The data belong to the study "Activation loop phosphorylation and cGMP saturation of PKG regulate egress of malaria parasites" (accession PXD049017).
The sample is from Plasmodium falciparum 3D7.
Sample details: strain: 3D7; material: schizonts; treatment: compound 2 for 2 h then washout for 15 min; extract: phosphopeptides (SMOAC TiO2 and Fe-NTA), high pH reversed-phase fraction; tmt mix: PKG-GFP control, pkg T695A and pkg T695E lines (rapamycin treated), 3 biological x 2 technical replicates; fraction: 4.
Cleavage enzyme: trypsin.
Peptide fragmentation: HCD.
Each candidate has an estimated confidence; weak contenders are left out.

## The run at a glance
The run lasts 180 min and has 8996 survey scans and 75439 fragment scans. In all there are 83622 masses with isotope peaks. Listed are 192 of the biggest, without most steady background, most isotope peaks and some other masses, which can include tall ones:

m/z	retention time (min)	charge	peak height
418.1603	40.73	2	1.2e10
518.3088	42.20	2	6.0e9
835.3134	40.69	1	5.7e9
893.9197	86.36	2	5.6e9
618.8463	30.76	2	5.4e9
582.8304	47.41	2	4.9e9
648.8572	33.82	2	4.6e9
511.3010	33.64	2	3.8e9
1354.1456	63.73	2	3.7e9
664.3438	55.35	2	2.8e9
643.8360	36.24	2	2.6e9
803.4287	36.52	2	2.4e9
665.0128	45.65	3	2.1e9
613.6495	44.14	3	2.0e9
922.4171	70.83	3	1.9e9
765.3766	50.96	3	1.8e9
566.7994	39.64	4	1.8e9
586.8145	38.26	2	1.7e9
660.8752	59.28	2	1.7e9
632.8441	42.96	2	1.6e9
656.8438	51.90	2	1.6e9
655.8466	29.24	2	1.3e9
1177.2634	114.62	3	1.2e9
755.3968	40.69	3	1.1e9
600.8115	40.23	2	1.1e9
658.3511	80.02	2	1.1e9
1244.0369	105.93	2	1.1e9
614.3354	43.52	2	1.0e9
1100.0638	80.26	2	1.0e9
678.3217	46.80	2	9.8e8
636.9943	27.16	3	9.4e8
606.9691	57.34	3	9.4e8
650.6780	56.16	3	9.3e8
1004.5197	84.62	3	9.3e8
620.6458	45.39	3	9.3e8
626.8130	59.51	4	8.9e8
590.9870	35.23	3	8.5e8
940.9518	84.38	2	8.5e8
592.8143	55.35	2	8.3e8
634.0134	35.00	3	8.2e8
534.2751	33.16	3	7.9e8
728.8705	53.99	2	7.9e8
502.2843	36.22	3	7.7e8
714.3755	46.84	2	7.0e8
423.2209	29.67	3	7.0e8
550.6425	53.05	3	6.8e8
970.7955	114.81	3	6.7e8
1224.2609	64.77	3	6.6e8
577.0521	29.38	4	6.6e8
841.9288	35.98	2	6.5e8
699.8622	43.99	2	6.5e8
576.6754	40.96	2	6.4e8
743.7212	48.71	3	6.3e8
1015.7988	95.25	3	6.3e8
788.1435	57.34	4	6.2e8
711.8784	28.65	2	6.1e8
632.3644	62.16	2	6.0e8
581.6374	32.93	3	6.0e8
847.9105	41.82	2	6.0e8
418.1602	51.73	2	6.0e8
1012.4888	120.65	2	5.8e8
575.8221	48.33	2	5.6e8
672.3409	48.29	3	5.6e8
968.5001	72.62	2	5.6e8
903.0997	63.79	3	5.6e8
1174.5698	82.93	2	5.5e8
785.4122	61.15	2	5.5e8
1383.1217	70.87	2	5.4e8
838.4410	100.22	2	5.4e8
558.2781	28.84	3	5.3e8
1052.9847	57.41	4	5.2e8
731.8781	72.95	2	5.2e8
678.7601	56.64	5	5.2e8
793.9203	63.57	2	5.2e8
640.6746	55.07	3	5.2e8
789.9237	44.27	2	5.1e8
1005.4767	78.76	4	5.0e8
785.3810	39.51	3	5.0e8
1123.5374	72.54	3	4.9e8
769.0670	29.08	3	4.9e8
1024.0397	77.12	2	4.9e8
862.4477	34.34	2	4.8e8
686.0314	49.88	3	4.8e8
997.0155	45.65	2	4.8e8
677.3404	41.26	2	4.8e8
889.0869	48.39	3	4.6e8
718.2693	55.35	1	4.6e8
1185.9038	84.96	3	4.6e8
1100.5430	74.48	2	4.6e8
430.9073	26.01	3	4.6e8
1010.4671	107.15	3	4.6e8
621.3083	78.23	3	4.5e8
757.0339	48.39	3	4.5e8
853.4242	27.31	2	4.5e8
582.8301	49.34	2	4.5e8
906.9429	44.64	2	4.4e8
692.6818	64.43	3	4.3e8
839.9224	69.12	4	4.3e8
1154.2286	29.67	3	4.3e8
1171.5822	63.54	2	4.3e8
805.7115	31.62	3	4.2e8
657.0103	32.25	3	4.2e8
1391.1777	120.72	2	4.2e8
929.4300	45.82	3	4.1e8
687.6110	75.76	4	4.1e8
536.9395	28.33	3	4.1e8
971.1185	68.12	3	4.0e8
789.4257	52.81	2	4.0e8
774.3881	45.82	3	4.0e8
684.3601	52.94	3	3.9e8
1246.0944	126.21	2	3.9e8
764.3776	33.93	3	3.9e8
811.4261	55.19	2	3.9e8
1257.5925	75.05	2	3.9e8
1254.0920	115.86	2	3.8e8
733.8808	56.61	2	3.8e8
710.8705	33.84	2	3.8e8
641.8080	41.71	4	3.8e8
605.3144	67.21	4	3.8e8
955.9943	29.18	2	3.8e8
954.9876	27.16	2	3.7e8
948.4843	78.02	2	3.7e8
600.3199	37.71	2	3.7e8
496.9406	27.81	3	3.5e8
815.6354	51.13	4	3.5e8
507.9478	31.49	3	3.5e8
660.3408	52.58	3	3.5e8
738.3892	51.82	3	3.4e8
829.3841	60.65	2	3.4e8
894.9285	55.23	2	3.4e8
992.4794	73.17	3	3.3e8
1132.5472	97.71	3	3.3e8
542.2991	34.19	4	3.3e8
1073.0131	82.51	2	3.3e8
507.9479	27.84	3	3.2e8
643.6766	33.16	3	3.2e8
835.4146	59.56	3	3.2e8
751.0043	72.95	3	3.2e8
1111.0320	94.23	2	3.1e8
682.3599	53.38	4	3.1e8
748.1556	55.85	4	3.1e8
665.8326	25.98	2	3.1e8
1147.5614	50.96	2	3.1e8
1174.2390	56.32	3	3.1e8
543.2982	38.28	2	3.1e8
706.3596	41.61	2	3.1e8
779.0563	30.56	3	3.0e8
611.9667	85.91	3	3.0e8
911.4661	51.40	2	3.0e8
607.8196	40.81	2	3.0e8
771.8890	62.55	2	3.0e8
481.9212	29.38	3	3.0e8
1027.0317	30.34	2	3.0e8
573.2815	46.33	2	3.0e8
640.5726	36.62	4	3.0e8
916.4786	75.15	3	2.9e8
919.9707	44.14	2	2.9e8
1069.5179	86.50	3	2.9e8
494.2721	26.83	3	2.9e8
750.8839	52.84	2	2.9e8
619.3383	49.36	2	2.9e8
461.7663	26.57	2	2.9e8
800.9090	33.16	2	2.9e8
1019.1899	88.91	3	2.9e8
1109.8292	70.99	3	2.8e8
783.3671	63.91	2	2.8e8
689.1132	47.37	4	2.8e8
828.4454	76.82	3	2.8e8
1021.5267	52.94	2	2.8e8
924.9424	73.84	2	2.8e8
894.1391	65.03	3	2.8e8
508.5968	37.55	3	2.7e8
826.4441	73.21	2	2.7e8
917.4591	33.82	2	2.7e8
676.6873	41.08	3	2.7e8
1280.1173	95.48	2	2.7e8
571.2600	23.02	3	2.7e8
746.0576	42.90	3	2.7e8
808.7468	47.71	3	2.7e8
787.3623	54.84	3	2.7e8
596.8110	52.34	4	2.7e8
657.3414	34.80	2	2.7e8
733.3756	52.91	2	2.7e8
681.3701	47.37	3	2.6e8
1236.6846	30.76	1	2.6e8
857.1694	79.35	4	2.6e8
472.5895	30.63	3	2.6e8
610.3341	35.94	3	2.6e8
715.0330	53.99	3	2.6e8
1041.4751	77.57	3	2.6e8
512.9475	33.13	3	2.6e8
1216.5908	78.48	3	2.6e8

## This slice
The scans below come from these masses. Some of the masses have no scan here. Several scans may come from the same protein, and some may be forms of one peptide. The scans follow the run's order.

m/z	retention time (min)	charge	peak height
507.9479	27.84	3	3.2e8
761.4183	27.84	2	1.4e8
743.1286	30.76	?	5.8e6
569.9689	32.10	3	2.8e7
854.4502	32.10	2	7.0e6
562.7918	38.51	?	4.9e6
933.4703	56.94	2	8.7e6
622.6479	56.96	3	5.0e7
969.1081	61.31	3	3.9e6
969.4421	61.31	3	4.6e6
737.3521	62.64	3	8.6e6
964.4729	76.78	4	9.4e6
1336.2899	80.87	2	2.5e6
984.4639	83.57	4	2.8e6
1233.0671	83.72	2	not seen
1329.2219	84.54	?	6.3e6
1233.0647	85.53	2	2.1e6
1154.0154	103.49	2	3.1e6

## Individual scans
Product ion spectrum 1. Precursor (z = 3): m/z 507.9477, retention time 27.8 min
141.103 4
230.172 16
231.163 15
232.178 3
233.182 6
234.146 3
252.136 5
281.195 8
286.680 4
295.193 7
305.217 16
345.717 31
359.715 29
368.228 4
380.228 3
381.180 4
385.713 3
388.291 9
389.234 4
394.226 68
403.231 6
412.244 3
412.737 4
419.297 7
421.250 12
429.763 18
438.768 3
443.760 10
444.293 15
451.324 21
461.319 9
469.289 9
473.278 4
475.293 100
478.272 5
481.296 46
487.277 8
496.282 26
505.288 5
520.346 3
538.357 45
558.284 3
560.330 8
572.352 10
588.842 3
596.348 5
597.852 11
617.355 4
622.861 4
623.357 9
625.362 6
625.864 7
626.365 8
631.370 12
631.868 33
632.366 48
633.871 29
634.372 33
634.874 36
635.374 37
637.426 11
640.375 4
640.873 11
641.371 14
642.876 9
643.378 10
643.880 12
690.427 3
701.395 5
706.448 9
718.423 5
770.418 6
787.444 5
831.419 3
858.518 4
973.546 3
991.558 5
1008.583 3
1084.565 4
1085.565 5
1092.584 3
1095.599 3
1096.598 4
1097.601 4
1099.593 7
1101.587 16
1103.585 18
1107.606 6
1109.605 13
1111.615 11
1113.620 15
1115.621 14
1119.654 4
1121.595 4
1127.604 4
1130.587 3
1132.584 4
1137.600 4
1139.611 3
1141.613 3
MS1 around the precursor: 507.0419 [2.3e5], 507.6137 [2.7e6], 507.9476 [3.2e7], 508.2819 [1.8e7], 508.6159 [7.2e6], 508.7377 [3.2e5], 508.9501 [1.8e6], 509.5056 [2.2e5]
Annotation: 451.324 [y1 +K[TMTpro]]; 538.357 [y2 +S]; 637.426 [y3 +V]; 461.319 [b1 +[TMTpro]-R]; 231.163 [b1 2+]; 295.193 [b2 2+ +Q]; 718.423 [b3 +E]; 359.715 [b3 2+]; 520.346 [y2-H2O]; 706.448 [y4-H3PO4]; 572.352 [b2-NH3]; 286.680 [b2-NH3 2+]; 701.395 [b3-NH3]; 787.444 [b4-H3PO4]; 394.226 [b4-H3PO4 2+]; 443.760 [b5-H3PO4 2+]; 973.546 [b6-H3PO4]; 487.277 [b6-H3PO4 2+]; 690.427 [a3]; 475.293 [prec-H3PO4 3+]; 305.217 [whole tag]
ID: [TMTpro]-RQES[Phospho]VSK[TMTpro] (99%)
Protein: Uncharacterized protein (PF3D7_0606000, C6KSQ8)

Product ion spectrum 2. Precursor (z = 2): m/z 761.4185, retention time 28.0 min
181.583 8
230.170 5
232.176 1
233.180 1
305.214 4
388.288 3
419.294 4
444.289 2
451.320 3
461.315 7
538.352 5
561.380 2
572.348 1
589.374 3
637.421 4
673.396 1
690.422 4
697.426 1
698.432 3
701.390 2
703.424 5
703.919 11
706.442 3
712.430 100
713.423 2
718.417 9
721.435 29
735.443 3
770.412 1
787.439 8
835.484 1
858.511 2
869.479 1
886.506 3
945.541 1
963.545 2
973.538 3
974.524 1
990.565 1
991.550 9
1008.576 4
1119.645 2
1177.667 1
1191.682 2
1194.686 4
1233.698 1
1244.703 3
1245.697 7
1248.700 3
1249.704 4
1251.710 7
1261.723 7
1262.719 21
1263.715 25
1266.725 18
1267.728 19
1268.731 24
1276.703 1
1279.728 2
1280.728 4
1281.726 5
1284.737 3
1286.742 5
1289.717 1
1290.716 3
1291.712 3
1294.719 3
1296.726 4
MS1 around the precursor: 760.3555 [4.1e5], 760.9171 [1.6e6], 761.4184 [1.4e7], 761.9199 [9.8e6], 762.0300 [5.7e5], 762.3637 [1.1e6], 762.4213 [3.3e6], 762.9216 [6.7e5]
Same neutral mass as scan 1, at another charge and at about the same time. The peaks in common include that scan's b1, b3, y1, y2 and y3.
Annotation: 451.320 [y1 +K[TMTpro]]; 538.352 [y2 +S]; 637.421 [y3 +V]; 461.315 [b1 +[TMTpro]-R]; 589.374 [b2 +Q]; 718.417 [b3 +E]; 706.442 [y4-H3PO4]; 835.484 [y5-H3PO4]; 963.545 [y6-H3PO4]; 572.348 [b2-NH3]; 701.390 [b3-NH3]; 787.439 [b4-H3PO4]; 886.506 [b5-H3PO4]; 973.538 [b6-H3PO4]; 561.380 [a2]; 690.422 [a3]; 712.430 [prec-H3PO4 2+]; 305.214 [whole tag]
ID: [TMTpro]-RQES[Phospho]VSK[TMTpro] (99%)
Protein: Uncharacterized protein (PF3D7_0606000, C6KSQ8)

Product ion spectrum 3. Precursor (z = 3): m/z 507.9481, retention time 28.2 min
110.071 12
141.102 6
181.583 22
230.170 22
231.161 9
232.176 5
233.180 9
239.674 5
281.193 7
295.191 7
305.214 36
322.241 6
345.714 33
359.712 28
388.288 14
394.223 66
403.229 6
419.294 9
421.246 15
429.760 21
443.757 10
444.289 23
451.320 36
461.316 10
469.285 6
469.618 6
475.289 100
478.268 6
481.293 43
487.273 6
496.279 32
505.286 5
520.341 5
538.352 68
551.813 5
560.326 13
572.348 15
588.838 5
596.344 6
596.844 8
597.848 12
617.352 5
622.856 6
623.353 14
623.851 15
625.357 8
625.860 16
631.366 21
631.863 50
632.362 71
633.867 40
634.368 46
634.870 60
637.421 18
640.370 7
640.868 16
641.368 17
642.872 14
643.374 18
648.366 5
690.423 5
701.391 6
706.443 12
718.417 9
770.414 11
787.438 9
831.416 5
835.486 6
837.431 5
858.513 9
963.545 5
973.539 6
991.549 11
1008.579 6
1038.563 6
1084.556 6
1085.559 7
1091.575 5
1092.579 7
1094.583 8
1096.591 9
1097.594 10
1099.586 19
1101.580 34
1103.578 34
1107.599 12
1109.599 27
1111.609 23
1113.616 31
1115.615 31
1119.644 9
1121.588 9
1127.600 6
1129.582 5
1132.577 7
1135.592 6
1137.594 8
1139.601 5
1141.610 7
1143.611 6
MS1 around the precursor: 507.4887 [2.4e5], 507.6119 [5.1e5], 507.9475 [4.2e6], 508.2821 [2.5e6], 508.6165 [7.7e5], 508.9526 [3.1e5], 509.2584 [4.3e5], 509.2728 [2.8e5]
Same neutral mass as scan 2, at another charge and at about the same time. Recurring here: that scan's b1, b3, y1, y2 and y3.
Annotation: 451.320 [y1 +K[TMTpro]]; 538.352 [y2 +S]; 637.421 [y3 +V]; 461.316 [b1 +[TMTpro]-R]; 231.161 [b1 2+]; 295.191 [b2 2+ +Q]; 718.417 [b3 +E]; 359.712 [b3 2+]; 520.341 [y2-H2O]; 706.443 [y4-H3PO4]; 835.486 [y5-H3PO4]; 963.545 [y6-H3PO4]; 572.348 [b2-NH3]; 701.391 [b3-NH3]; 787.438 [b4-H3PO4]; 394.223 [b4-H3PO4 2+]; 443.757 [b5-H3PO4 2+]; 973.539 [b6-H3PO4]; 487.273 [b6-H3PO4 2+]; 690.423 [a3]; 475.289 [prec-H3PO4 3+]; 305.214 [whole tag]
ID: [TMTpro]-RQES[Phospho]VSK[TMTpro] (99%)
Protein: Uncharacterized protein (PF3D7_0606000, C6KSQ8)

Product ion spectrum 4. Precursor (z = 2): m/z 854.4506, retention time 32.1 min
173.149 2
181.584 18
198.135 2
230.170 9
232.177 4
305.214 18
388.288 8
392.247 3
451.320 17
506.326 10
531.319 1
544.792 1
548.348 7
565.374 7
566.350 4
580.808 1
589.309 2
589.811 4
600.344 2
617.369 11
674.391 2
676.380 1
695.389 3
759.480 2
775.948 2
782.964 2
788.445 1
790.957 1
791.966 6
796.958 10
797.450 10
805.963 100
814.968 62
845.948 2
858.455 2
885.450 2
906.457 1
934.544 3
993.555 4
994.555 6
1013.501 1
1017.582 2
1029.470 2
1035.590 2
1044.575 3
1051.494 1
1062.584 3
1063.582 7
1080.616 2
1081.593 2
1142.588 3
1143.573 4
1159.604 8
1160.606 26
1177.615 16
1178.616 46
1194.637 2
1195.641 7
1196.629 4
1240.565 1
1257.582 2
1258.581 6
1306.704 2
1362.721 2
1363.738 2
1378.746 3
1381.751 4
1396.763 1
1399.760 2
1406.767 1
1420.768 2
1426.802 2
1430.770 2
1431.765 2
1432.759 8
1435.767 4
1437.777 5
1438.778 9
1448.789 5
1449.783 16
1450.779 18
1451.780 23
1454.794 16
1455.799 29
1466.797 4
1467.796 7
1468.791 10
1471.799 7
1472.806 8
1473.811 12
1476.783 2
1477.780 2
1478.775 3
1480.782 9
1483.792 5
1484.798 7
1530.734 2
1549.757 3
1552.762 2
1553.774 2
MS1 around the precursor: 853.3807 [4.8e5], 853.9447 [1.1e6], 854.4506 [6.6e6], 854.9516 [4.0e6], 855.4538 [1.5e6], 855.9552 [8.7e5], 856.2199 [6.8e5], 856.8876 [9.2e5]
Annotation: 451.320 [y1 +K[TMTpro]]; 566.350 [y2 +D]; 695.389 [y3 +E]; 993.555 [y6 +GLQ]; 392.247 [b1 +[TMTpro]-S]; 548.348 [b2 +R]; 885.450 [b5 +S[Phospho]GL]; 1013.501 [b6 +Q]; 1257.582 [b8 +ED]; 1062.584 [y7-H3PO4]; 531.319 [b2-NH3]; 617.369 [b3-H3PO4]; 674.391 [b4-H3PO4]; 1044.575 [b7-H3PO4]; 1159.604 [b8-H3PO4]; 1240.565 [b8-NH3]; 305.214 [whole tag]
ID: [TMTpro]-SRS[Phospho]GLQEDK[TMTpro] (90%)
Protein: Transcription elongation factor SPT4, putative (PF3D7_1030000, Q8IJA5)

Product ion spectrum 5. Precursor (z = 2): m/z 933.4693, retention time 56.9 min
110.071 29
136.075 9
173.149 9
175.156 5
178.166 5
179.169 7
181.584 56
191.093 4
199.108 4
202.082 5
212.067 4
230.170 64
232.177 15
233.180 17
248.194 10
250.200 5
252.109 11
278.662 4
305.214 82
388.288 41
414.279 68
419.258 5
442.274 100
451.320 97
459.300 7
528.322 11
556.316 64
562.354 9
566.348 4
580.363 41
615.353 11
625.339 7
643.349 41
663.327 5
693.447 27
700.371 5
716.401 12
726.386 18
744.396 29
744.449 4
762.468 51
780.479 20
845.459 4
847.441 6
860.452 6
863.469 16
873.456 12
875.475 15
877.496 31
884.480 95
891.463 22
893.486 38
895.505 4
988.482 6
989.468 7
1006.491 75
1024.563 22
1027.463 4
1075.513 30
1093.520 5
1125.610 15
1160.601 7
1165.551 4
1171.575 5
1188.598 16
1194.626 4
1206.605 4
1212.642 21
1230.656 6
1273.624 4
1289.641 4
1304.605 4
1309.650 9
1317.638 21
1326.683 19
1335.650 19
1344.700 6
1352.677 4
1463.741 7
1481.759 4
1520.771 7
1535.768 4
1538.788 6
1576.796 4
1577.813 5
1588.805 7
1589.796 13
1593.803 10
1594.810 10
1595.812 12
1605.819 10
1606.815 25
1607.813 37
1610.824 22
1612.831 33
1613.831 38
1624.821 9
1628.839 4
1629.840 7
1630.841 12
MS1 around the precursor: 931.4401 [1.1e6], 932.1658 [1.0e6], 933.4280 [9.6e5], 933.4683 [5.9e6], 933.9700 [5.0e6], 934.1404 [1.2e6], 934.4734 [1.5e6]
Annotation: 451.320 [y1 +K[TMTpro]]; 580.363 [y2 +E]; 693.447 [y3 +L]; 860.452 [y4 +S[Phospho]]; 442.274 [b1 +[TMTpro]-H]; 556.316 [b2 +N]; 643.349 [b3 +S]; 744.396 [b4 +T]; 891.463 [b5 +F]; 1006.491 [b6 +D]; 562.354 [y2-H2O]; 762.468 [y4-H3PO4]; 877.496 [y5-H3PO4]; 1024.563 [y6-H3PO4]; 1125.610 [y7-H3PO4]; 1212.642 [y8-H3PO4]; 1326.683 [y9-H3PO4]; 625.339 [b3-H2O]; 726.386 [b4-H2O]; 873.456 [b5-H2O]; 988.482 [b6-H2O]; 989.468 [b6-NH3]; 1075.513 [b7-H3PO4]; 1188.598 [b8-H3PO4]; 1317.638 [b9-H3PO4]; 414.279 [a1]; 528.322 [a2]; 615.353 [a3]; 716.401 [a4]; 863.469 [a5]; 884.480 [prec-H3PO4 2+]; 202.082 [int. NS]; 110.071 [H immonium]; 305.214 [whole tag]
ID: [TMTpro]-HNSTFDS[Phospho]LEK[TMTpro] (99%)
Protein: Uncharacterized protein (PF3D7_0606000, C6KSQ8)

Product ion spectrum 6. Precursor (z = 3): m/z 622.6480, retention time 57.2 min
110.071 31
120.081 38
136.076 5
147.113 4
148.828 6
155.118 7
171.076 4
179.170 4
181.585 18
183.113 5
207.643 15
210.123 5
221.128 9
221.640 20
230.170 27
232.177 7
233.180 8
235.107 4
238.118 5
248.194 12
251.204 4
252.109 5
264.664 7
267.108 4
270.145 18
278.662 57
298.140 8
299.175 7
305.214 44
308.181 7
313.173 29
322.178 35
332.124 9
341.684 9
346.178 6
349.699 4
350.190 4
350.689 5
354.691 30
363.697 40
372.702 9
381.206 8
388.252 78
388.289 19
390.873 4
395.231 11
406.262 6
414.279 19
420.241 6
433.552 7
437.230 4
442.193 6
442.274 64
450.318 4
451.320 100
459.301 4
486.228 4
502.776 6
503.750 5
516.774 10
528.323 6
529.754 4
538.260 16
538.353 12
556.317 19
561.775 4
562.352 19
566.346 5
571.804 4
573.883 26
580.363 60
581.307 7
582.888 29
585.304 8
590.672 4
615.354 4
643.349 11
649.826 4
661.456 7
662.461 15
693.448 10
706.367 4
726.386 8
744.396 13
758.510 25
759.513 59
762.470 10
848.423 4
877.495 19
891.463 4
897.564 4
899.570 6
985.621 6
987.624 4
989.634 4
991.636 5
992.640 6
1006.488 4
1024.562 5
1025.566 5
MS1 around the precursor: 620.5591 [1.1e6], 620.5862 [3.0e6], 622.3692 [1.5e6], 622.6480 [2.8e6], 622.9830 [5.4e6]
The same neutral mass as scan 5, in a different charge state and at about the same time. Recurring here: scan 5's b2, b3, b4, b5, b6, y1, y2 and y3.
Annotation: 451.320 [y1 +K[TMTpro]]; 580.363 [y2 +E]; 693.448 [y3 +L]; 561.775 [y6 2+ +FDS[Phospho]]; 442.274 [b1 +[TMTpro]-H]; 221.640 [b1 2+]; 556.317 [b2 +N]; 278.662 [b2 2+]; 643.349 [b3 +S]; 322.178 [b3 2+]; 744.396 [b4 +T]; 372.702 [b4 2+]; 891.463 [b5 +F]; 1006.488 [b6 +D]; 503.750 [b6 2+]; 562.352 [y2-H2O]; 762.470 [y4-H3PO4]; 877.495 [y5-H3PO4]; 1024.562 [y6-H3PO4]; 313.173 [b3-H2O 2+]; 726.386 [b4-H2O]; 363.697 [b4-H2O 2+]; 437.230 [b5-H2O 2+]; 538.260 [b7-H3PO4 2+]; 414.279 [a1]; 528.323 [a2]; 615.354 [a3]; 110.071 [H immonium]; 120.081 [F immonium]; 305.214 [whole tag]; 1025.566 [y6-H3PO4 M+1]
ID: [TMTpro]-HNSTFDS[Phospho]LEK[TMTpro] (99%)
Protein: Uncharacterized protein (PF3D7_0606000, C6KSQ8)

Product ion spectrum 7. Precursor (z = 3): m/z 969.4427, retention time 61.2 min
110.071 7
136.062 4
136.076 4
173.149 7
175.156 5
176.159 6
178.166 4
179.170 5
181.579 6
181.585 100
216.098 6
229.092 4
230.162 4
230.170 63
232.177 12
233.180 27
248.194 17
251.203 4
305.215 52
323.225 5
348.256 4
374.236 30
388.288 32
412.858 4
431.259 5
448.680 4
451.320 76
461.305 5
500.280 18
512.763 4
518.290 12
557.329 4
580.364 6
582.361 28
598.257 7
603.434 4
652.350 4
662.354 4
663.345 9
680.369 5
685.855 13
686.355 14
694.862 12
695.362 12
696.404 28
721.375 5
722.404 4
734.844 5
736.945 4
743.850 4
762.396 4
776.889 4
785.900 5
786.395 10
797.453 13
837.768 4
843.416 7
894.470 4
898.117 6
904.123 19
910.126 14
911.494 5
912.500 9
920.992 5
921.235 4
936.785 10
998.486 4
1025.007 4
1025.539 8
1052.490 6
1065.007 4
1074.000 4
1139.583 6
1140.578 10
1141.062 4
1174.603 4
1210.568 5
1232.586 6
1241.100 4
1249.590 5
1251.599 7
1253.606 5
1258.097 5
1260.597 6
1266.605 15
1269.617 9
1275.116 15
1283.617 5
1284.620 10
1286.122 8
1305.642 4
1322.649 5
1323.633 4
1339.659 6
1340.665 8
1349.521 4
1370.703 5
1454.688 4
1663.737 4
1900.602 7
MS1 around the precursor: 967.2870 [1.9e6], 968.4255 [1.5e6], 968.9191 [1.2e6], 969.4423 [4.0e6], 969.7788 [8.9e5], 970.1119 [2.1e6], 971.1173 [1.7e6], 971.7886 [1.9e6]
Annotation: 451.320 [y1 +K[TMTpro]]; 582.361 [y2 +M]; 696.404 [y3 +N]; 797.453 [y4 +T]; 911.494 [y5 +N]; 1025.539 [y6 +N]; 1139.583 [y7 +N]; 1339.659 [y9 +AE]; 1454.688 [y10 +D]; 894.470 [y5-NH3]; 1251.599 [y8-NH3]; 431.259 [b2-H3PO4]; 518.290 [b3-H3PO4]; 598.257 [b3-H2O]; 734.844 [b7-H3PO4 2+]; 136.076 [Y immonium]; 305.215 [whole tag]; 912.500 [y5 M+1]; 1140.578 [y7 M+1]; 1340.665 [y9 M+1]
ID: [TMTpro]-S[Phospho]GSY[Phospho]K[TMTpro]C[Carbamidomethyl]DAENNNTNMK[TMTpro] via the M+1 peak (75%); [TMTpro]-S[Phospho]GS[Phospho]YK[TMTpro]C[Carbamidomethyl]DAENNNTNMK[TMTpro] via the M+1 peak (20%)
The site of the modification is ambiguous.
Protein: Uncharacterized protein (PF3D7_0606000, C6KSQ8)

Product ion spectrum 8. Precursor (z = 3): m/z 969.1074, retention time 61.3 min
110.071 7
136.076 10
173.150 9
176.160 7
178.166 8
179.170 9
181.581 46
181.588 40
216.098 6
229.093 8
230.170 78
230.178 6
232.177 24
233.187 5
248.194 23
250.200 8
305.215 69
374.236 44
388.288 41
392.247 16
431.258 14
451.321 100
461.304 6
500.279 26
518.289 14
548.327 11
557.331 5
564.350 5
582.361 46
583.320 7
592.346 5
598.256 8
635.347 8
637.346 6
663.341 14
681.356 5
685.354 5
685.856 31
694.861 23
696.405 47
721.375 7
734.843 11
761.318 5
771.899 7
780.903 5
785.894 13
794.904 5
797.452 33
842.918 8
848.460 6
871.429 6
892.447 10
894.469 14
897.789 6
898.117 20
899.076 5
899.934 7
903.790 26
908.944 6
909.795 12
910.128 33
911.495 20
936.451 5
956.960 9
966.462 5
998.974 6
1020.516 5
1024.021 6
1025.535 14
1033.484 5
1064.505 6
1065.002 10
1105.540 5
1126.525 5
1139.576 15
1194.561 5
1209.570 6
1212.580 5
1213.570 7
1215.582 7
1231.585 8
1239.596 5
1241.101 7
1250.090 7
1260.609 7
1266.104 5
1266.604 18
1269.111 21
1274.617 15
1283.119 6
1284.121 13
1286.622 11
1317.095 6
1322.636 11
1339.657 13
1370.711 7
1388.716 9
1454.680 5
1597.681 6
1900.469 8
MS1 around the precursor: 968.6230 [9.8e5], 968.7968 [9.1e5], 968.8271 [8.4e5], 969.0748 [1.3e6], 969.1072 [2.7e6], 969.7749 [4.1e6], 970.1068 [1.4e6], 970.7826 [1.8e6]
Annotation: 451.321 [y1 +K[TMTpro]]; 582.361 [y2 +M]; 696.405 [y3 +N]; 797.452 [y4 +T]; 911.495 [y5 +N]; 1025.535 [y6 +N]; 1139.576 [y7 +N]; 1339.657 [y9 +AE]; 1454.680 [y10 +D]; 1024.021 [y12 2+ +K[TMTpro]C[Carbamidomethyl]]; 1105.540 [y13 2+ +Y]; 564.350 [y2-H2O]; 894.469 [y5-NH3]; 1322.636 [y9-NH3]; 1597.681 [y11-NH3]; 431.258 [b2-H3PO4]; 598.256 [b3-H3PO4]; 761.318 [b4-H3PO4]; 734.843 [b7-H3PO4 2+]; 936.451 [prec-H3PO4 3+]; 871.429 [int. YK[TMTpro]C[Carbamidomethyl]D]; 136.076 [Y immonium]; 305.215 [whole tag]
ID: [TMTpro]-S[Phospho]GS[Phospho]YK[TMTpro]C[Carbamidomethyl]DAENNNTNMK[TMTpro] (55%); [TMTpro]-S[Phospho]GSY[Phospho]K[TMTpro]C[Carbamidomethyl]DAENNNTNMK[TMTpro] (30%); [TMTpro]-SGS[Phospho]Y[Phospho]K[TMTpro]C[Carbamidomethyl]DAENNNTNMK[TMTpro] (15%)
The site of the modification is ambiguous.
Protein: Uncharacterized protein (PF3D7_0606000, C6KSQ8)

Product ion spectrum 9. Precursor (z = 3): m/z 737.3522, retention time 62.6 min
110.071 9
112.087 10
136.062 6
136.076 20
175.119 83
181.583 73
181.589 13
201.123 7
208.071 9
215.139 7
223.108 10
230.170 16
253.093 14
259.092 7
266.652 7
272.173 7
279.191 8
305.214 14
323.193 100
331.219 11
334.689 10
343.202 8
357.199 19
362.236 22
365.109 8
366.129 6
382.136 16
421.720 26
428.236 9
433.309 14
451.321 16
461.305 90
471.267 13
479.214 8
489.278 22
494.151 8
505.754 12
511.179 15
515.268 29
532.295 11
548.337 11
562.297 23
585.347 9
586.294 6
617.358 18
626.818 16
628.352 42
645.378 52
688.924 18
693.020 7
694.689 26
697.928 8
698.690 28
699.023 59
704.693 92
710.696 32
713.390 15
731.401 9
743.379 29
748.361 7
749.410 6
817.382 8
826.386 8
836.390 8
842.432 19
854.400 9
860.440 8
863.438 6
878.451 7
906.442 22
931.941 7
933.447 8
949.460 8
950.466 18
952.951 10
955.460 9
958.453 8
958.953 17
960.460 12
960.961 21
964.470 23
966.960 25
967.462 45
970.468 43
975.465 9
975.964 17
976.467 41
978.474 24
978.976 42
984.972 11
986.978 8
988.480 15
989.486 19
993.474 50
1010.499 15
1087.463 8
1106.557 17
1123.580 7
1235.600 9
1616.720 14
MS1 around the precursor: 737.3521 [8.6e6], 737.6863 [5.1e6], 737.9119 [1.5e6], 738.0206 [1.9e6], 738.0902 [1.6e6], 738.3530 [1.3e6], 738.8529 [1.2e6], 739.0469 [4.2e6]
Annotation: 175.119 [y1 +R]; 331.219 [y2 +R]; 532.295 [y4 +SN]; 266.652 [y4 2+]; 645.378 [y5 +L]; 323.193 [y5 2+]; 1010.499 [y8 +SYD]; 505.754 [y8 2+]; 1123.580 [y9 +L]; 562.297 [y9 2+]; 626.818 [y10 2+ +E]; 748.361 [y12 2+ +NE]; 362.236 [b1 +[TMTpro]-G]; 461.305 [b2 +V]; 548.337 [b3 +S]; 1087.463 [b7]; 428.236 [y3-NH3]; 515.268 [y4-NH3]; 628.352 [y5-NH3]; 743.379 [y6-NH3]; 906.442 [y7-NH3]; 993.474 [y8-NH3]; 1106.557 [y9-NH3]; 1235.600 [y10-NH3]; 826.386 [y14-H3PO4 2+]; 617.358 [b4-H3PO4]; 731.401 [b5-H3PO4]; 860.440 [b6-H3PO4]; 989.486 [b7-H3PO4]; 433.309 [a2]; 704.693 [prec-H3PO4 3+]; 201.123 [int. LS]; 259.092 [int. EE]; 366.129 [int. SYD]; 471.267 [int. LSNR]; 479.214 [int. LSYD]; 112.087 [R-NH3 immonium]; 136.076 [Y immonium]; 305.214 [whole tag]
ID: [TMTpro]-GVSS[Phospho]NEELSYDLSNRR (98%)
Protein: Uncharacterized protein (PF3D7_0606000, C6KSQ8)

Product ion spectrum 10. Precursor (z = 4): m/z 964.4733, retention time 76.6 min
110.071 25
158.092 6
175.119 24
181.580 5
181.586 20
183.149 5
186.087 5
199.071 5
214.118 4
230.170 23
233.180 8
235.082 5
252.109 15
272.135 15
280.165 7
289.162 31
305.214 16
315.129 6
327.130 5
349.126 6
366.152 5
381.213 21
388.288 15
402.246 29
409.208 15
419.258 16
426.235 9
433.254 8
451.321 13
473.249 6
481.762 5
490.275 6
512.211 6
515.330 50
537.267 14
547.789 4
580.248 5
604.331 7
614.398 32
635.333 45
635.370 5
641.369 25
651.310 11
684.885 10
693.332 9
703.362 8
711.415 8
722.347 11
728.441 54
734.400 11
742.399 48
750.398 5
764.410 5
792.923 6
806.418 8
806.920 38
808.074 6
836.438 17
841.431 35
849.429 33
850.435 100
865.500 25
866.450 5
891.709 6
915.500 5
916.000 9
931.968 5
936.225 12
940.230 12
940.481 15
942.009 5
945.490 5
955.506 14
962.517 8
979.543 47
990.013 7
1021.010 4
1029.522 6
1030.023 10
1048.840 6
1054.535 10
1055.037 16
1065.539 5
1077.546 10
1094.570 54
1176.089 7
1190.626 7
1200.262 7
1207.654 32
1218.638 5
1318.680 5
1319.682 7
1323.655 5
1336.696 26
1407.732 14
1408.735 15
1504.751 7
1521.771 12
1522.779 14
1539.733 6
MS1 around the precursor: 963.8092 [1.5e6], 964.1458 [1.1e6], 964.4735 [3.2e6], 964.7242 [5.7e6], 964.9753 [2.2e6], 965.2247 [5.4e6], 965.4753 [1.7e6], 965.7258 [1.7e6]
Annotation: 175.119 [y1 +R]; 289.162 [y2 +N]; 402.246 [y3 +I]; 515.330 [y4 +L]; 614.398 [y5 +V]; 728.441 [y6 +N]; 865.500 [y7 +H]; 433.254 [y7 2+]; 979.543 [y8 +N]; 490.275 [y8 2+]; 1094.570 [y9 +D]; 547.789 [y9 2+]; 1207.654 [y10 +I]; 604.331 [y10 2+]; 1336.696 [y11 +E]; 1407.732 [y12 +A]; 1521.771 [y13 +N]; 419.258 [b1 +[TMTpro]-N]; 635.333 [b3 +TD]; 734.400 [b4 +V]; 849.429 [b5 +D]; 641.369 [b6 2+ +K[TMTpro]]; 684.885 [b7 2+ +S]; 742.399 [b8 2+ +D]; 806.920 [b9 2+ +E]; 850.435 [b10 2+ +S]; 955.506 [b12 2+ +PL]; 158.092 [y1-NH3]; 272.135 [y2-NH3]; 711.415 [y6-NH3]; 962.517 [y8-NH3]; 481.762 [y8-NH3 2+]; 1077.546 [y9-NH3]; 1190.626 [y10-NH3]; 1318.680 [y11-H2O]; 1319.682 [y11-NH3]; 1504.751 [y13-NH3]; 1029.522 [y18-H3PO4 2+]; 841.431 [b10-H2O 2+]; 990.013 [b13-H3PO4 2+]; 1054.535 [b14-H3PO4 2+]; 186.087 [int. NA]; 214.118 [int. NV]; 252.109 [int. NH]; 315.129 [int. NAE]; 366.152 [int. NHN]; 635.370 [int. DK[TMTpro]S]; 750.398 [int. DK[TMTpro]SD]; 764.410 [int. K[TMTpro]SDE]; 110.071 [H immonium]; 305.214 [whole tag]; 1030.023 [y18-H3PO4 2+ M+1]; 1055.037 [b14-H3PO4 2+ M+1]; 1408.735 [y12 M+1]; 1522.779 [y13 M+1]
ID: [TMTpro]-NTDVDK[TMTpro]SDESPLS[Phospho]EQNAEIDNHNVLINR (95%)
Protein: Uncharacterized protein (PF3D7_0606000, C6KSQ8)

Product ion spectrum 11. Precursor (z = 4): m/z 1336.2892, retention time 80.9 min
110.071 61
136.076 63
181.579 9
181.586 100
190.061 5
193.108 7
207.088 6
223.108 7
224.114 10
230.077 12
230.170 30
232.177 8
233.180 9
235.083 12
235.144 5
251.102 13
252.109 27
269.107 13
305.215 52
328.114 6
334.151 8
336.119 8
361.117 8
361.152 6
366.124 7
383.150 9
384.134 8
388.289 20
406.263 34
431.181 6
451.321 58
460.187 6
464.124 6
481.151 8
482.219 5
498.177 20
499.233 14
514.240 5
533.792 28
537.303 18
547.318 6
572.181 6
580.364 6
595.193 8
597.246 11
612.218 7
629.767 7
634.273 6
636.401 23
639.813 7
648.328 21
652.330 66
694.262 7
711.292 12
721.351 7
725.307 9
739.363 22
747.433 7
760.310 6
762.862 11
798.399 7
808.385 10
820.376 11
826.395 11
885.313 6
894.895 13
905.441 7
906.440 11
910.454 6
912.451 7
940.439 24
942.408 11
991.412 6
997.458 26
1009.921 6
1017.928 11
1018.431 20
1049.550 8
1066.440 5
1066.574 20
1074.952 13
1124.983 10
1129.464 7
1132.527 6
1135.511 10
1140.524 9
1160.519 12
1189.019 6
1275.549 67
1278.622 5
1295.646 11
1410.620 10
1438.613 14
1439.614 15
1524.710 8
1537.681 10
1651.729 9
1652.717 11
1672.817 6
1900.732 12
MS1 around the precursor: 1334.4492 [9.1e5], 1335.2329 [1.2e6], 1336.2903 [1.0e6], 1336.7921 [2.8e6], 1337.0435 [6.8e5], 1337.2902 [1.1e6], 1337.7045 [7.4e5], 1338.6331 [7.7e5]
Annotation: 451.321 [y1 +K[TMTpro]]; 636.401 [y3 +GQ]; 1066.574 [y6 +NC[Carbamidomethyl]R]; 533.792 [y6 2+]; 1295.646 [y8 +ND]; 648.328 [y8 2+]; 1524.710 [y10 +ND]; 762.862 [y10 2+]; 820.376 [y11 2+ +D]; 942.408 [y13 2+ +ED]; 406.263 [b1 +[TMTpro]-T]; 537.303 [b2 +M]; 652.330 [b3 +D]; 739.363 [b4 +S]; 826.395 [b5 +S]; 940.439 [b6 +N]; 997.458 [b7 +G]; 1160.519 [b8 +Y]; 1275.549 [b9 +D]; 1438.613 [b10 +Y]; 1537.681 [b11 +V]; 1651.729 [b12 +N]; 894.895 [b13 2+ +H]; 1017.928 [b15 2+ +MD]; 1074.952 [b16 2+ +N]; 1049.550 [y6-NH3]; 1278.622 [y8-NH3]; 639.813 [y8-NH3 2+]; 991.412 [y14-NH3 2+]; 721.351 [b4-H2O]; 808.385 [b5-H2O]; 1066.440 [b16-NH3 2+]; 798.399 [a5]; 1132.527 [a8]; 1410.620 [a10]; 224.114 [int. NH-CO]; 230.077 [int. DN]; 252.109 [int. NH]; 269.107 [int. HM]; 336.119 [int. GYD]; 361.117 [int. MDN]; 383.150 [int. NHM]; 384.134 [int. HMD]; 431.181 [int. NC[Carbamidomethyl]R]; 460.187 [int. MDNV]; 482.219 [int. VNHM]; 498.177 [int. NHMD]; 514.240 [int. YVNH]; 110.071 [H immonium]; 136.076 [Y immonium]; 305.215 [whole tag]; 1018.431 [b15 2+ M+1]; 1439.614 [b10 M+1]
ID: [TMTpro]-TMDSSNGYDYVNHMDNVQYS[Phospho]YDTEEDEDDNDNDNC[Carbamidomethyl]RGQK[TMTpro] via the M+1 peak (45%); [TMTpro]-TMDSSNGYDYVNHMDNVQYSYDT[Phospho]EEDEDDNDNDNC[Carbamidomethyl]RGQK[TMTpro] via the M+1 peak (20%); [TMTpro]-TMDSSNGYDYVNHMDNVQYSY[Phospho]DTEEDEDDNDNDNC[Carbamidomethyl]RGQK[TMTpro] via the M+1 peak (15%); [TMTpro]-TMDSSNGYDYVNHMDNVQY[Phospho]SYDTEEDEDDNDNDNC[Carbamidomethyl]RGQK[TMTpro] via the M+1 peak (15%)
The site of the modification is ambiguous.
Protein: Uncharacterized protein (PF3D7_0606000, C6KSQ8)

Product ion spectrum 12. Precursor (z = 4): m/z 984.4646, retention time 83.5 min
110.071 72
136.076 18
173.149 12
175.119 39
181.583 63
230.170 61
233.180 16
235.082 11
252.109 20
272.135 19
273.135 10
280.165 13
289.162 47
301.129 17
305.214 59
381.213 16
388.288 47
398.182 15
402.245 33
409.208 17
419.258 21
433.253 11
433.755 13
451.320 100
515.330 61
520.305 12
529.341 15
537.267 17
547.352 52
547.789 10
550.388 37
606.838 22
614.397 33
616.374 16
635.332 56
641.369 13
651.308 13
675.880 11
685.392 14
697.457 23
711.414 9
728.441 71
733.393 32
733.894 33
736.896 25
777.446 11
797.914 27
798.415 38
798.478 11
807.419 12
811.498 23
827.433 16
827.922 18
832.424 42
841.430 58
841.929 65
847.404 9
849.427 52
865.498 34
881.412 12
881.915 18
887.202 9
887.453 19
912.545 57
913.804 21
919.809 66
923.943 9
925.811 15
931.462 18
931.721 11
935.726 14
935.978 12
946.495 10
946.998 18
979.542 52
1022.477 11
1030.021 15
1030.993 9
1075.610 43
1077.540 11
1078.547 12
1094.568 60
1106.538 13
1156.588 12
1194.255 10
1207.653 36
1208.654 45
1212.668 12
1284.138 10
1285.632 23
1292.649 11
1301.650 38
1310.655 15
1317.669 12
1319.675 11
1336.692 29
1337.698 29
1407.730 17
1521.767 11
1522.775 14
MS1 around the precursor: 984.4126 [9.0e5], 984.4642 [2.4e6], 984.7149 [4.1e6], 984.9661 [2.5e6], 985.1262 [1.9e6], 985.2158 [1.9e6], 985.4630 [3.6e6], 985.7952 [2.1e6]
Annotation: 175.119 [y1 +R]; 289.162 [y2 +N]; 402.245 [y3 +I]; 515.330 [y4 +L]; 614.397 [y5 +V]; 728.441 [y6 +N]; 865.498 [y7 +H]; 433.253 [y7 2+]; 979.542 [y8 +N]; 1094.568 [y9 +D]; 547.789 [y9 2+]; 1207.653 [y10 +I]; 1336.692 [y11 +E]; 1407.730 [y12 +A]; 1521.767 [y13 +N]; 419.258 [b1 +[TMTpro]-N]; 520.305 [b2 +T]; 635.332 [b3 +D]; 849.427 [b5 +VD]; 641.369 [b6 2+ +K[TMTpro]]; 272.135 [y2-NH3]; 711.414 [y6-NH3]; 1077.540 [y9-NH3]; 1319.675 [y11-NH3]; 675.880 [b7-H3PO4 2+]; 733.393 [b8-H3PO4 2+]; 797.914 [b9-H3PO4 2+]; 841.430 [b10-H3PO4 2+]; 881.412 [b10-H2O 2+]; 946.495 [b12-H3PO4 2+]; 110.071 [H immonium]; 305.214 [whole tag]; 733.894 [b8-H3PO4 2+ M+1]; 798.415 [b9-H3PO4 2+ M+1]; 841.929 [b10-H3PO4 2+ M+1]; 881.915 [b10-H2O 2+ M+1]; 946.998 [b12-H3PO4 2+ M+1]; 1078.547 [y9-NH3 M+1]; 1208.654 [y10 M+1]; 1337.698 [y11 M+1]; 1522.775 [y13 M+1]
ID: [TMTpro]-NTDVDK[TMTpro]S[Phospho]DESPLS[Phospho]EQNAEIDNHNVLINR (50%); [TMTpro]-NTDVDK[TMTpro]S[Phospho]DES[Phospho]PLSEQNAEIDNHNVLINR (50%)
The site of the modification is ambiguous.
Protein: Uncharacterized protein (PF3D7_0606000, C6KSQ8)

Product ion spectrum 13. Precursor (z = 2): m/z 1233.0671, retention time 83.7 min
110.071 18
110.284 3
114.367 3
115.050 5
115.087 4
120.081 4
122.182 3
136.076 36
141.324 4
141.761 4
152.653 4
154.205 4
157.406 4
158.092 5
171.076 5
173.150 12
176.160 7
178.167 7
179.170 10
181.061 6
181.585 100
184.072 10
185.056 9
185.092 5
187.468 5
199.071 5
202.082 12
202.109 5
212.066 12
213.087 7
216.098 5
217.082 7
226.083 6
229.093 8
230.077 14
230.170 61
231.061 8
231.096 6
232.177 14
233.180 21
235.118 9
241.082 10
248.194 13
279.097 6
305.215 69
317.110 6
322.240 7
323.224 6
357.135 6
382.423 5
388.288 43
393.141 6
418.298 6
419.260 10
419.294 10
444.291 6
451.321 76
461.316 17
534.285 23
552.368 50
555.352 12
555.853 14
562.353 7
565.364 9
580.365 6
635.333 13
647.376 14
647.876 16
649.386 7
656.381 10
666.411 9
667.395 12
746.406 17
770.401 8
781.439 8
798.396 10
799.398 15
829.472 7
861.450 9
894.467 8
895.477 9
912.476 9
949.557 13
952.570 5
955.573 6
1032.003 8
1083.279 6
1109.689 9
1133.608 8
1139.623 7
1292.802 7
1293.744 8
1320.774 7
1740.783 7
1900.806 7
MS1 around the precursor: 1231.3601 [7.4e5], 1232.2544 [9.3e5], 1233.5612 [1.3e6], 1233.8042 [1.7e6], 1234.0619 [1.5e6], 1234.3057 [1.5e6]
Annotation: 451.321 [y1 +K[TMTpro]]; 580.365 [y2 +E]; 667.395 [y3 +S]; 781.439 [y4 +N]; 912.476 [y5 +M]; 419.260 [b1 +[TMTpro]-N]; 534.285 [b2 +D]; 635.333 [b3 +T]; 798.396 [b4 +Y]; 562.353 [y2-H2O]; 649.386 [y3-H2O]; 770.401 [a4]; 136.076 [Y immonium]; 305.215 [whole tag]
ID: [TMTpro]-NDTYIS[Phospho]C[Carbamidomethyl]TDVMNSEK[TMTpro] (85%); [TMTpro]-NDTYISC[Carbamidomethyl]T[Phospho]DVMNSEK[TMTpro] (10%)
The site of the modification is ambiguous.
Protein: Uncharacterized protein (PF3D7_0606000, C6KSQ8)

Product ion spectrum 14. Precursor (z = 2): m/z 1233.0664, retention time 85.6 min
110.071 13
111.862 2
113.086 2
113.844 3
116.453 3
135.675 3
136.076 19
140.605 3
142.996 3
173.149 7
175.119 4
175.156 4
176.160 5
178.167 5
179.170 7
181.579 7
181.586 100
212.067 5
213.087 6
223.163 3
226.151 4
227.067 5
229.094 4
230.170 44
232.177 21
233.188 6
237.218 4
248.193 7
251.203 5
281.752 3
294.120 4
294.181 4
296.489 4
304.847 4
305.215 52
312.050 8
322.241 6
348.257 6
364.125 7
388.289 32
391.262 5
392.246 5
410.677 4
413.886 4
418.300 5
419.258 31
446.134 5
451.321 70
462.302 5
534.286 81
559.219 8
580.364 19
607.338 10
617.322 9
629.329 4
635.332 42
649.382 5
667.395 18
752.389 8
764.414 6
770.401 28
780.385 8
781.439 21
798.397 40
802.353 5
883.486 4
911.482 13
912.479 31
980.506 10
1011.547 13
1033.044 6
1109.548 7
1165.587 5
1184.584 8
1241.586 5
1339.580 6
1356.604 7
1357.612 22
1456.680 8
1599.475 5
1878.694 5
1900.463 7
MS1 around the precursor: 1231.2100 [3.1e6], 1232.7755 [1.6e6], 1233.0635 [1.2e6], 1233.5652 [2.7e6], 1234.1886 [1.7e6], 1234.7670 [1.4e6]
Same precursor as scan 13, but 2 min later. Shared peaks include that scan's b2, b3, b4, y1, y2, y3, y4 and y5.
Annotation: 451.321 [y1 +K[TMTpro]]; 580.364 [y2 +E]; 667.395 [y3 +S]; 781.439 [y4 +N]; 912.479 [y5 +M]; 1011.547 [y6 +V]; 419.258 [b1 +[TMTpro]-N]; 534.286 [b2 +D]; 635.332 [b3 +T]; 798.397 [b4 +Y]; 911.482 [b5 +I]; 649.382 [y3-H2O]; 764.414 [y4-NH3]; 1109.548 [y7-NH3]; 1456.680 [y10-H3PO4]; 617.322 [b3-H2O]; 780.385 [b4-H2O]; 980.506 [b6-H3PO4]; 1241.586 [b8-H3PO4]; 1356.604 [b9-H3PO4]; 391.262 [a1]; 607.338 [a3]; 770.401 [a4]; 883.486 [a5]; 136.076 [Y immonium]; 305.215 [whole tag]
ID: [TMTpro]-NDTYIS[Phospho]C[Carbamidomethyl]TDVMNSEK[TMTpro] (85%); [TMTpro]-NDTYISC[Carbamidomethyl]T[Phospho]DVMNSEK[TMTpro] (10%)
The site of the modification is ambiguous.
Protein: Uncharacterized protein (PF3D7_0606000, C6KSQ8)

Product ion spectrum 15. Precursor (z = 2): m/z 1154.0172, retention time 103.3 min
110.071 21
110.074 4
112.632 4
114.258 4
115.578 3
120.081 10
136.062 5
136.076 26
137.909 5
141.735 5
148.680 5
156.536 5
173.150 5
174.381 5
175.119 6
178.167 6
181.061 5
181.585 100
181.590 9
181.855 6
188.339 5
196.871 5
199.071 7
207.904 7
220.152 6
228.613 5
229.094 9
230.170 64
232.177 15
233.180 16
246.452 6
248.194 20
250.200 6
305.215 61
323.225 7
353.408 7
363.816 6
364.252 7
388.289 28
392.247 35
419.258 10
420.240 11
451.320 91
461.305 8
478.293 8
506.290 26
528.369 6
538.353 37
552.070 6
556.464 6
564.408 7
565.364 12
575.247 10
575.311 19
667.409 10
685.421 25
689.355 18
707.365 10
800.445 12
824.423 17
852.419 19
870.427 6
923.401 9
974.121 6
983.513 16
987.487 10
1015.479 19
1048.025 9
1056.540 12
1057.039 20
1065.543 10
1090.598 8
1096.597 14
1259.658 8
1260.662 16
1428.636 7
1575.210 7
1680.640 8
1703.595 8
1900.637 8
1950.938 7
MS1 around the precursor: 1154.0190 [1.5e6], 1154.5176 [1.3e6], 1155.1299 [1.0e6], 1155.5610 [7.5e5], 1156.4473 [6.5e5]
Annotation: 451.320 [y1 +K[TMTpro]]; 538.353 [y2 +S]; 685.421 [y3 +F]; 800.445 [y4 +D]; 392.247 [b1 +[TMTpro]-S]; 506.290 [b2 +N]; 667.409 [y3-H2O]; 983.513 [y6-H3PO4]; 1096.597 [y7-H3PO4]; 1259.658 [y8-H3PO4]; 575.311 [b3-H3PO4]; 689.355 [b4-H3PO4]; 852.419 [b5-H3PO4]; 1015.479 [b6-H3PO4]; 364.252 [a1]; 478.293 [a2]; 120.081 [F immonium]; 136.076 [Y immonium]; 305.215 [whole tag]
ID: [TMTpro]-SNS[Phospho]NYYIS[Phospho]NDFSK[TMTpro] (99%)
Protein: Uncharacterized protein (PF3D7_0606000, C6KSQ8)

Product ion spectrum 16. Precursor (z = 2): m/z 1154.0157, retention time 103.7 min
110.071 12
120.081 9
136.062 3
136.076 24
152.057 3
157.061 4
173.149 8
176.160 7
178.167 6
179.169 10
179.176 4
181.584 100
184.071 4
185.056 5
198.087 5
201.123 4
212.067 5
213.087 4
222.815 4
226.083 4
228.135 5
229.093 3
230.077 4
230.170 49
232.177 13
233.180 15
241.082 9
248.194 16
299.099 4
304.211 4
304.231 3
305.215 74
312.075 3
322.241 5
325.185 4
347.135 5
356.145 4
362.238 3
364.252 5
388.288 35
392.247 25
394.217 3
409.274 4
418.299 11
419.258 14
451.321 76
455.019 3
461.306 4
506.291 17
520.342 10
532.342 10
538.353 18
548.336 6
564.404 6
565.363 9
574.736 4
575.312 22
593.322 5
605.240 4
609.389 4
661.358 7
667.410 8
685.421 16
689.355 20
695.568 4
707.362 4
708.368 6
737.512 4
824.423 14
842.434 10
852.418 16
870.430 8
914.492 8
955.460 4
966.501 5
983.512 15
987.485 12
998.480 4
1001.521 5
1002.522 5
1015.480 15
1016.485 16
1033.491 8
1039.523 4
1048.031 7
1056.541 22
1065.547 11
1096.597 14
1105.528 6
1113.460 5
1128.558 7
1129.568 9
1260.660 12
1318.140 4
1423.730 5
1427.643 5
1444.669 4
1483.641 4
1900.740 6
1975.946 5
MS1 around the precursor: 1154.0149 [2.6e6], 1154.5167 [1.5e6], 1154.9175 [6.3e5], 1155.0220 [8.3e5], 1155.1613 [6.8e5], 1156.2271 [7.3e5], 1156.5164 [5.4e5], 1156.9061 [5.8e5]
The same precursor as scan 15 and at about the same time. The peaks in common include scan 15's b1, b2, y1, y2 and y3.
Annotation: 451.321 [y1 +K[TMTpro]]; 538.353 [y2 +S]; 685.421 [y3 +F]; 914.492 [y5 +ND]; 392.247 [b1 +[TMTpro]-S]; 506.291 [b2 +N]; 1113.460 [b6]; 520.342 [y2-H2O]; 667.410 [y3-H2O]; 983.512 [y6-H3PO4]; 1096.597 [y7-H3PO4]; 575.312 [b3-H3PO4]; 689.355 [b4-H3PO4]; 852.418 [b5-H3PO4]; 1015.480 [b6-H3PO4]; 1128.558 [b7-H3PO4]; 364.252 [a1]; 120.081 [F immonium]; 136.076 [Y immonium]; 305.215 [whole tag]; 1016.485 [b6-H3PO4 M+1]; 1129.568 [b7-H3PO4 M+1]
ID: [TMTpro]-SNS[Phospho]NYYIS[Phospho]NDFSK[TMTpro] (75%); [TMTpro]-SNSNYY[Phospho]IS[Phospho]NDFSK[TMTpro] (25%)
The site of the modification is ambiguous.
Protein: Uncharacterized protein (PF3D7_0606000, C6KSQ8)

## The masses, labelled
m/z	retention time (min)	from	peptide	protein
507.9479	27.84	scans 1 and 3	[TMTpro]-RQES[Phospho]VSK[TMTpro]	Uncharacterized protein (C6KSQ8)
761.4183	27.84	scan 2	[TMTpro]-RQES[Phospho]VSK[TMTpro]	Uncharacterized protein (C6KSQ8)
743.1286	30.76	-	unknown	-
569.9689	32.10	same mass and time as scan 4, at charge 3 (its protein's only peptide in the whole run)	[TMTpro]-SRS[Phospho]GLQEDK[TMTpro]	Transcription elongation factor SPT4, putative (Q8IJA5) (rests on one peptide)
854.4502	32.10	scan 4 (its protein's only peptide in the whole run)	[TMTpro]-SRS[Phospho]GLQEDK[TMTpro]	Transcription elongation factor SPT4, putative (Q8IJA5) (rests on one peptide)
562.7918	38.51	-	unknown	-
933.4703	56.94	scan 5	[TMTpro]-HNSTFDS[Phospho]LEK[TMTpro]	Uncharacterized protein (C6KSQ8)
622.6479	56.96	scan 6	[TMTpro]-HNSTFDS[Phospho]LEK[TMTpro]	Uncharacterized protein (C6KSQ8)
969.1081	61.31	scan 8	[TMTpro]-S[Phospho]GS[Phospho]YK[TMTpro]C[Carbamidomethyl]DAENNNTNMK[TMTpro] (site uncertain)	Uncharacterized protein (C6KSQ8)
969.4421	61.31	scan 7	[TMTpro]-S[Phospho]GSY[Phospho]K[TMTpro]C[Carbamidomethyl]DAENNNTNMK[TMTpro] via the M+1 peak (site uncertain)	Uncharacterized protein (C6KSQ8)
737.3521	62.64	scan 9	[TMTpro]-GVSS[Phospho]NEELSYDLSNRR	Uncharacterized protein (C6KSQ8)
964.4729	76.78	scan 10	[TMTpro]-NTDVDK[TMTpro]SDESPLS[Phospho]EQNAEIDNHNVLINR	Uncharacterized protein (C6KSQ8)
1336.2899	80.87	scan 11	[TMTpro]-TMDSSNGYDYVNHMDNVQYS[Phospho]YDTEEDEDDNDNDNC[Carbamidomethyl]RGQK[TMTpro] via the M+1 peak (site uncertain)	Uncharacterized protein (C6KSQ8)
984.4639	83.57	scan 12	[TMTpro]-NTDVDK[TMTpro]S[Phospho]DESPLS[Phospho]EQNAEIDNHNVLINR (site uncertain)	Uncharacterized protein (C6KSQ8)
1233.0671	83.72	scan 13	[TMTpro]-NDTYIS[Phospho]C[Carbamidomethyl]TDVMNSEK[TMTpro] (site uncertain)	Uncharacterized protein (C6KSQ8)
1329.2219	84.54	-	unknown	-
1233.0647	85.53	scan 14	[TMTpro]-NDTYIS[Phospho]C[Carbamidomethyl]TDVMNSEK[TMTpro] (site uncertain)	Uncharacterized protein (C6KSQ8)
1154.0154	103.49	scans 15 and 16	[TMTpro]-SNS[Phospho]NYYIS[Phospho]NDFSK[TMTpro]	Uncharacterized protein (C6KSQ8)

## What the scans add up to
- Scans 1, 2, 3, 5, 6, 7, 8, 9, 10, 11, 12, 13, 14, 15 and 16: 8 peptides of Uncharacterized protein (PF3D7_0606000, C6KSQ8). These scans cover residues 54-69, 148-162, 186-201, 287-299, 374-383, 464-491, 539-545 and 586-624 of its 1063 residues.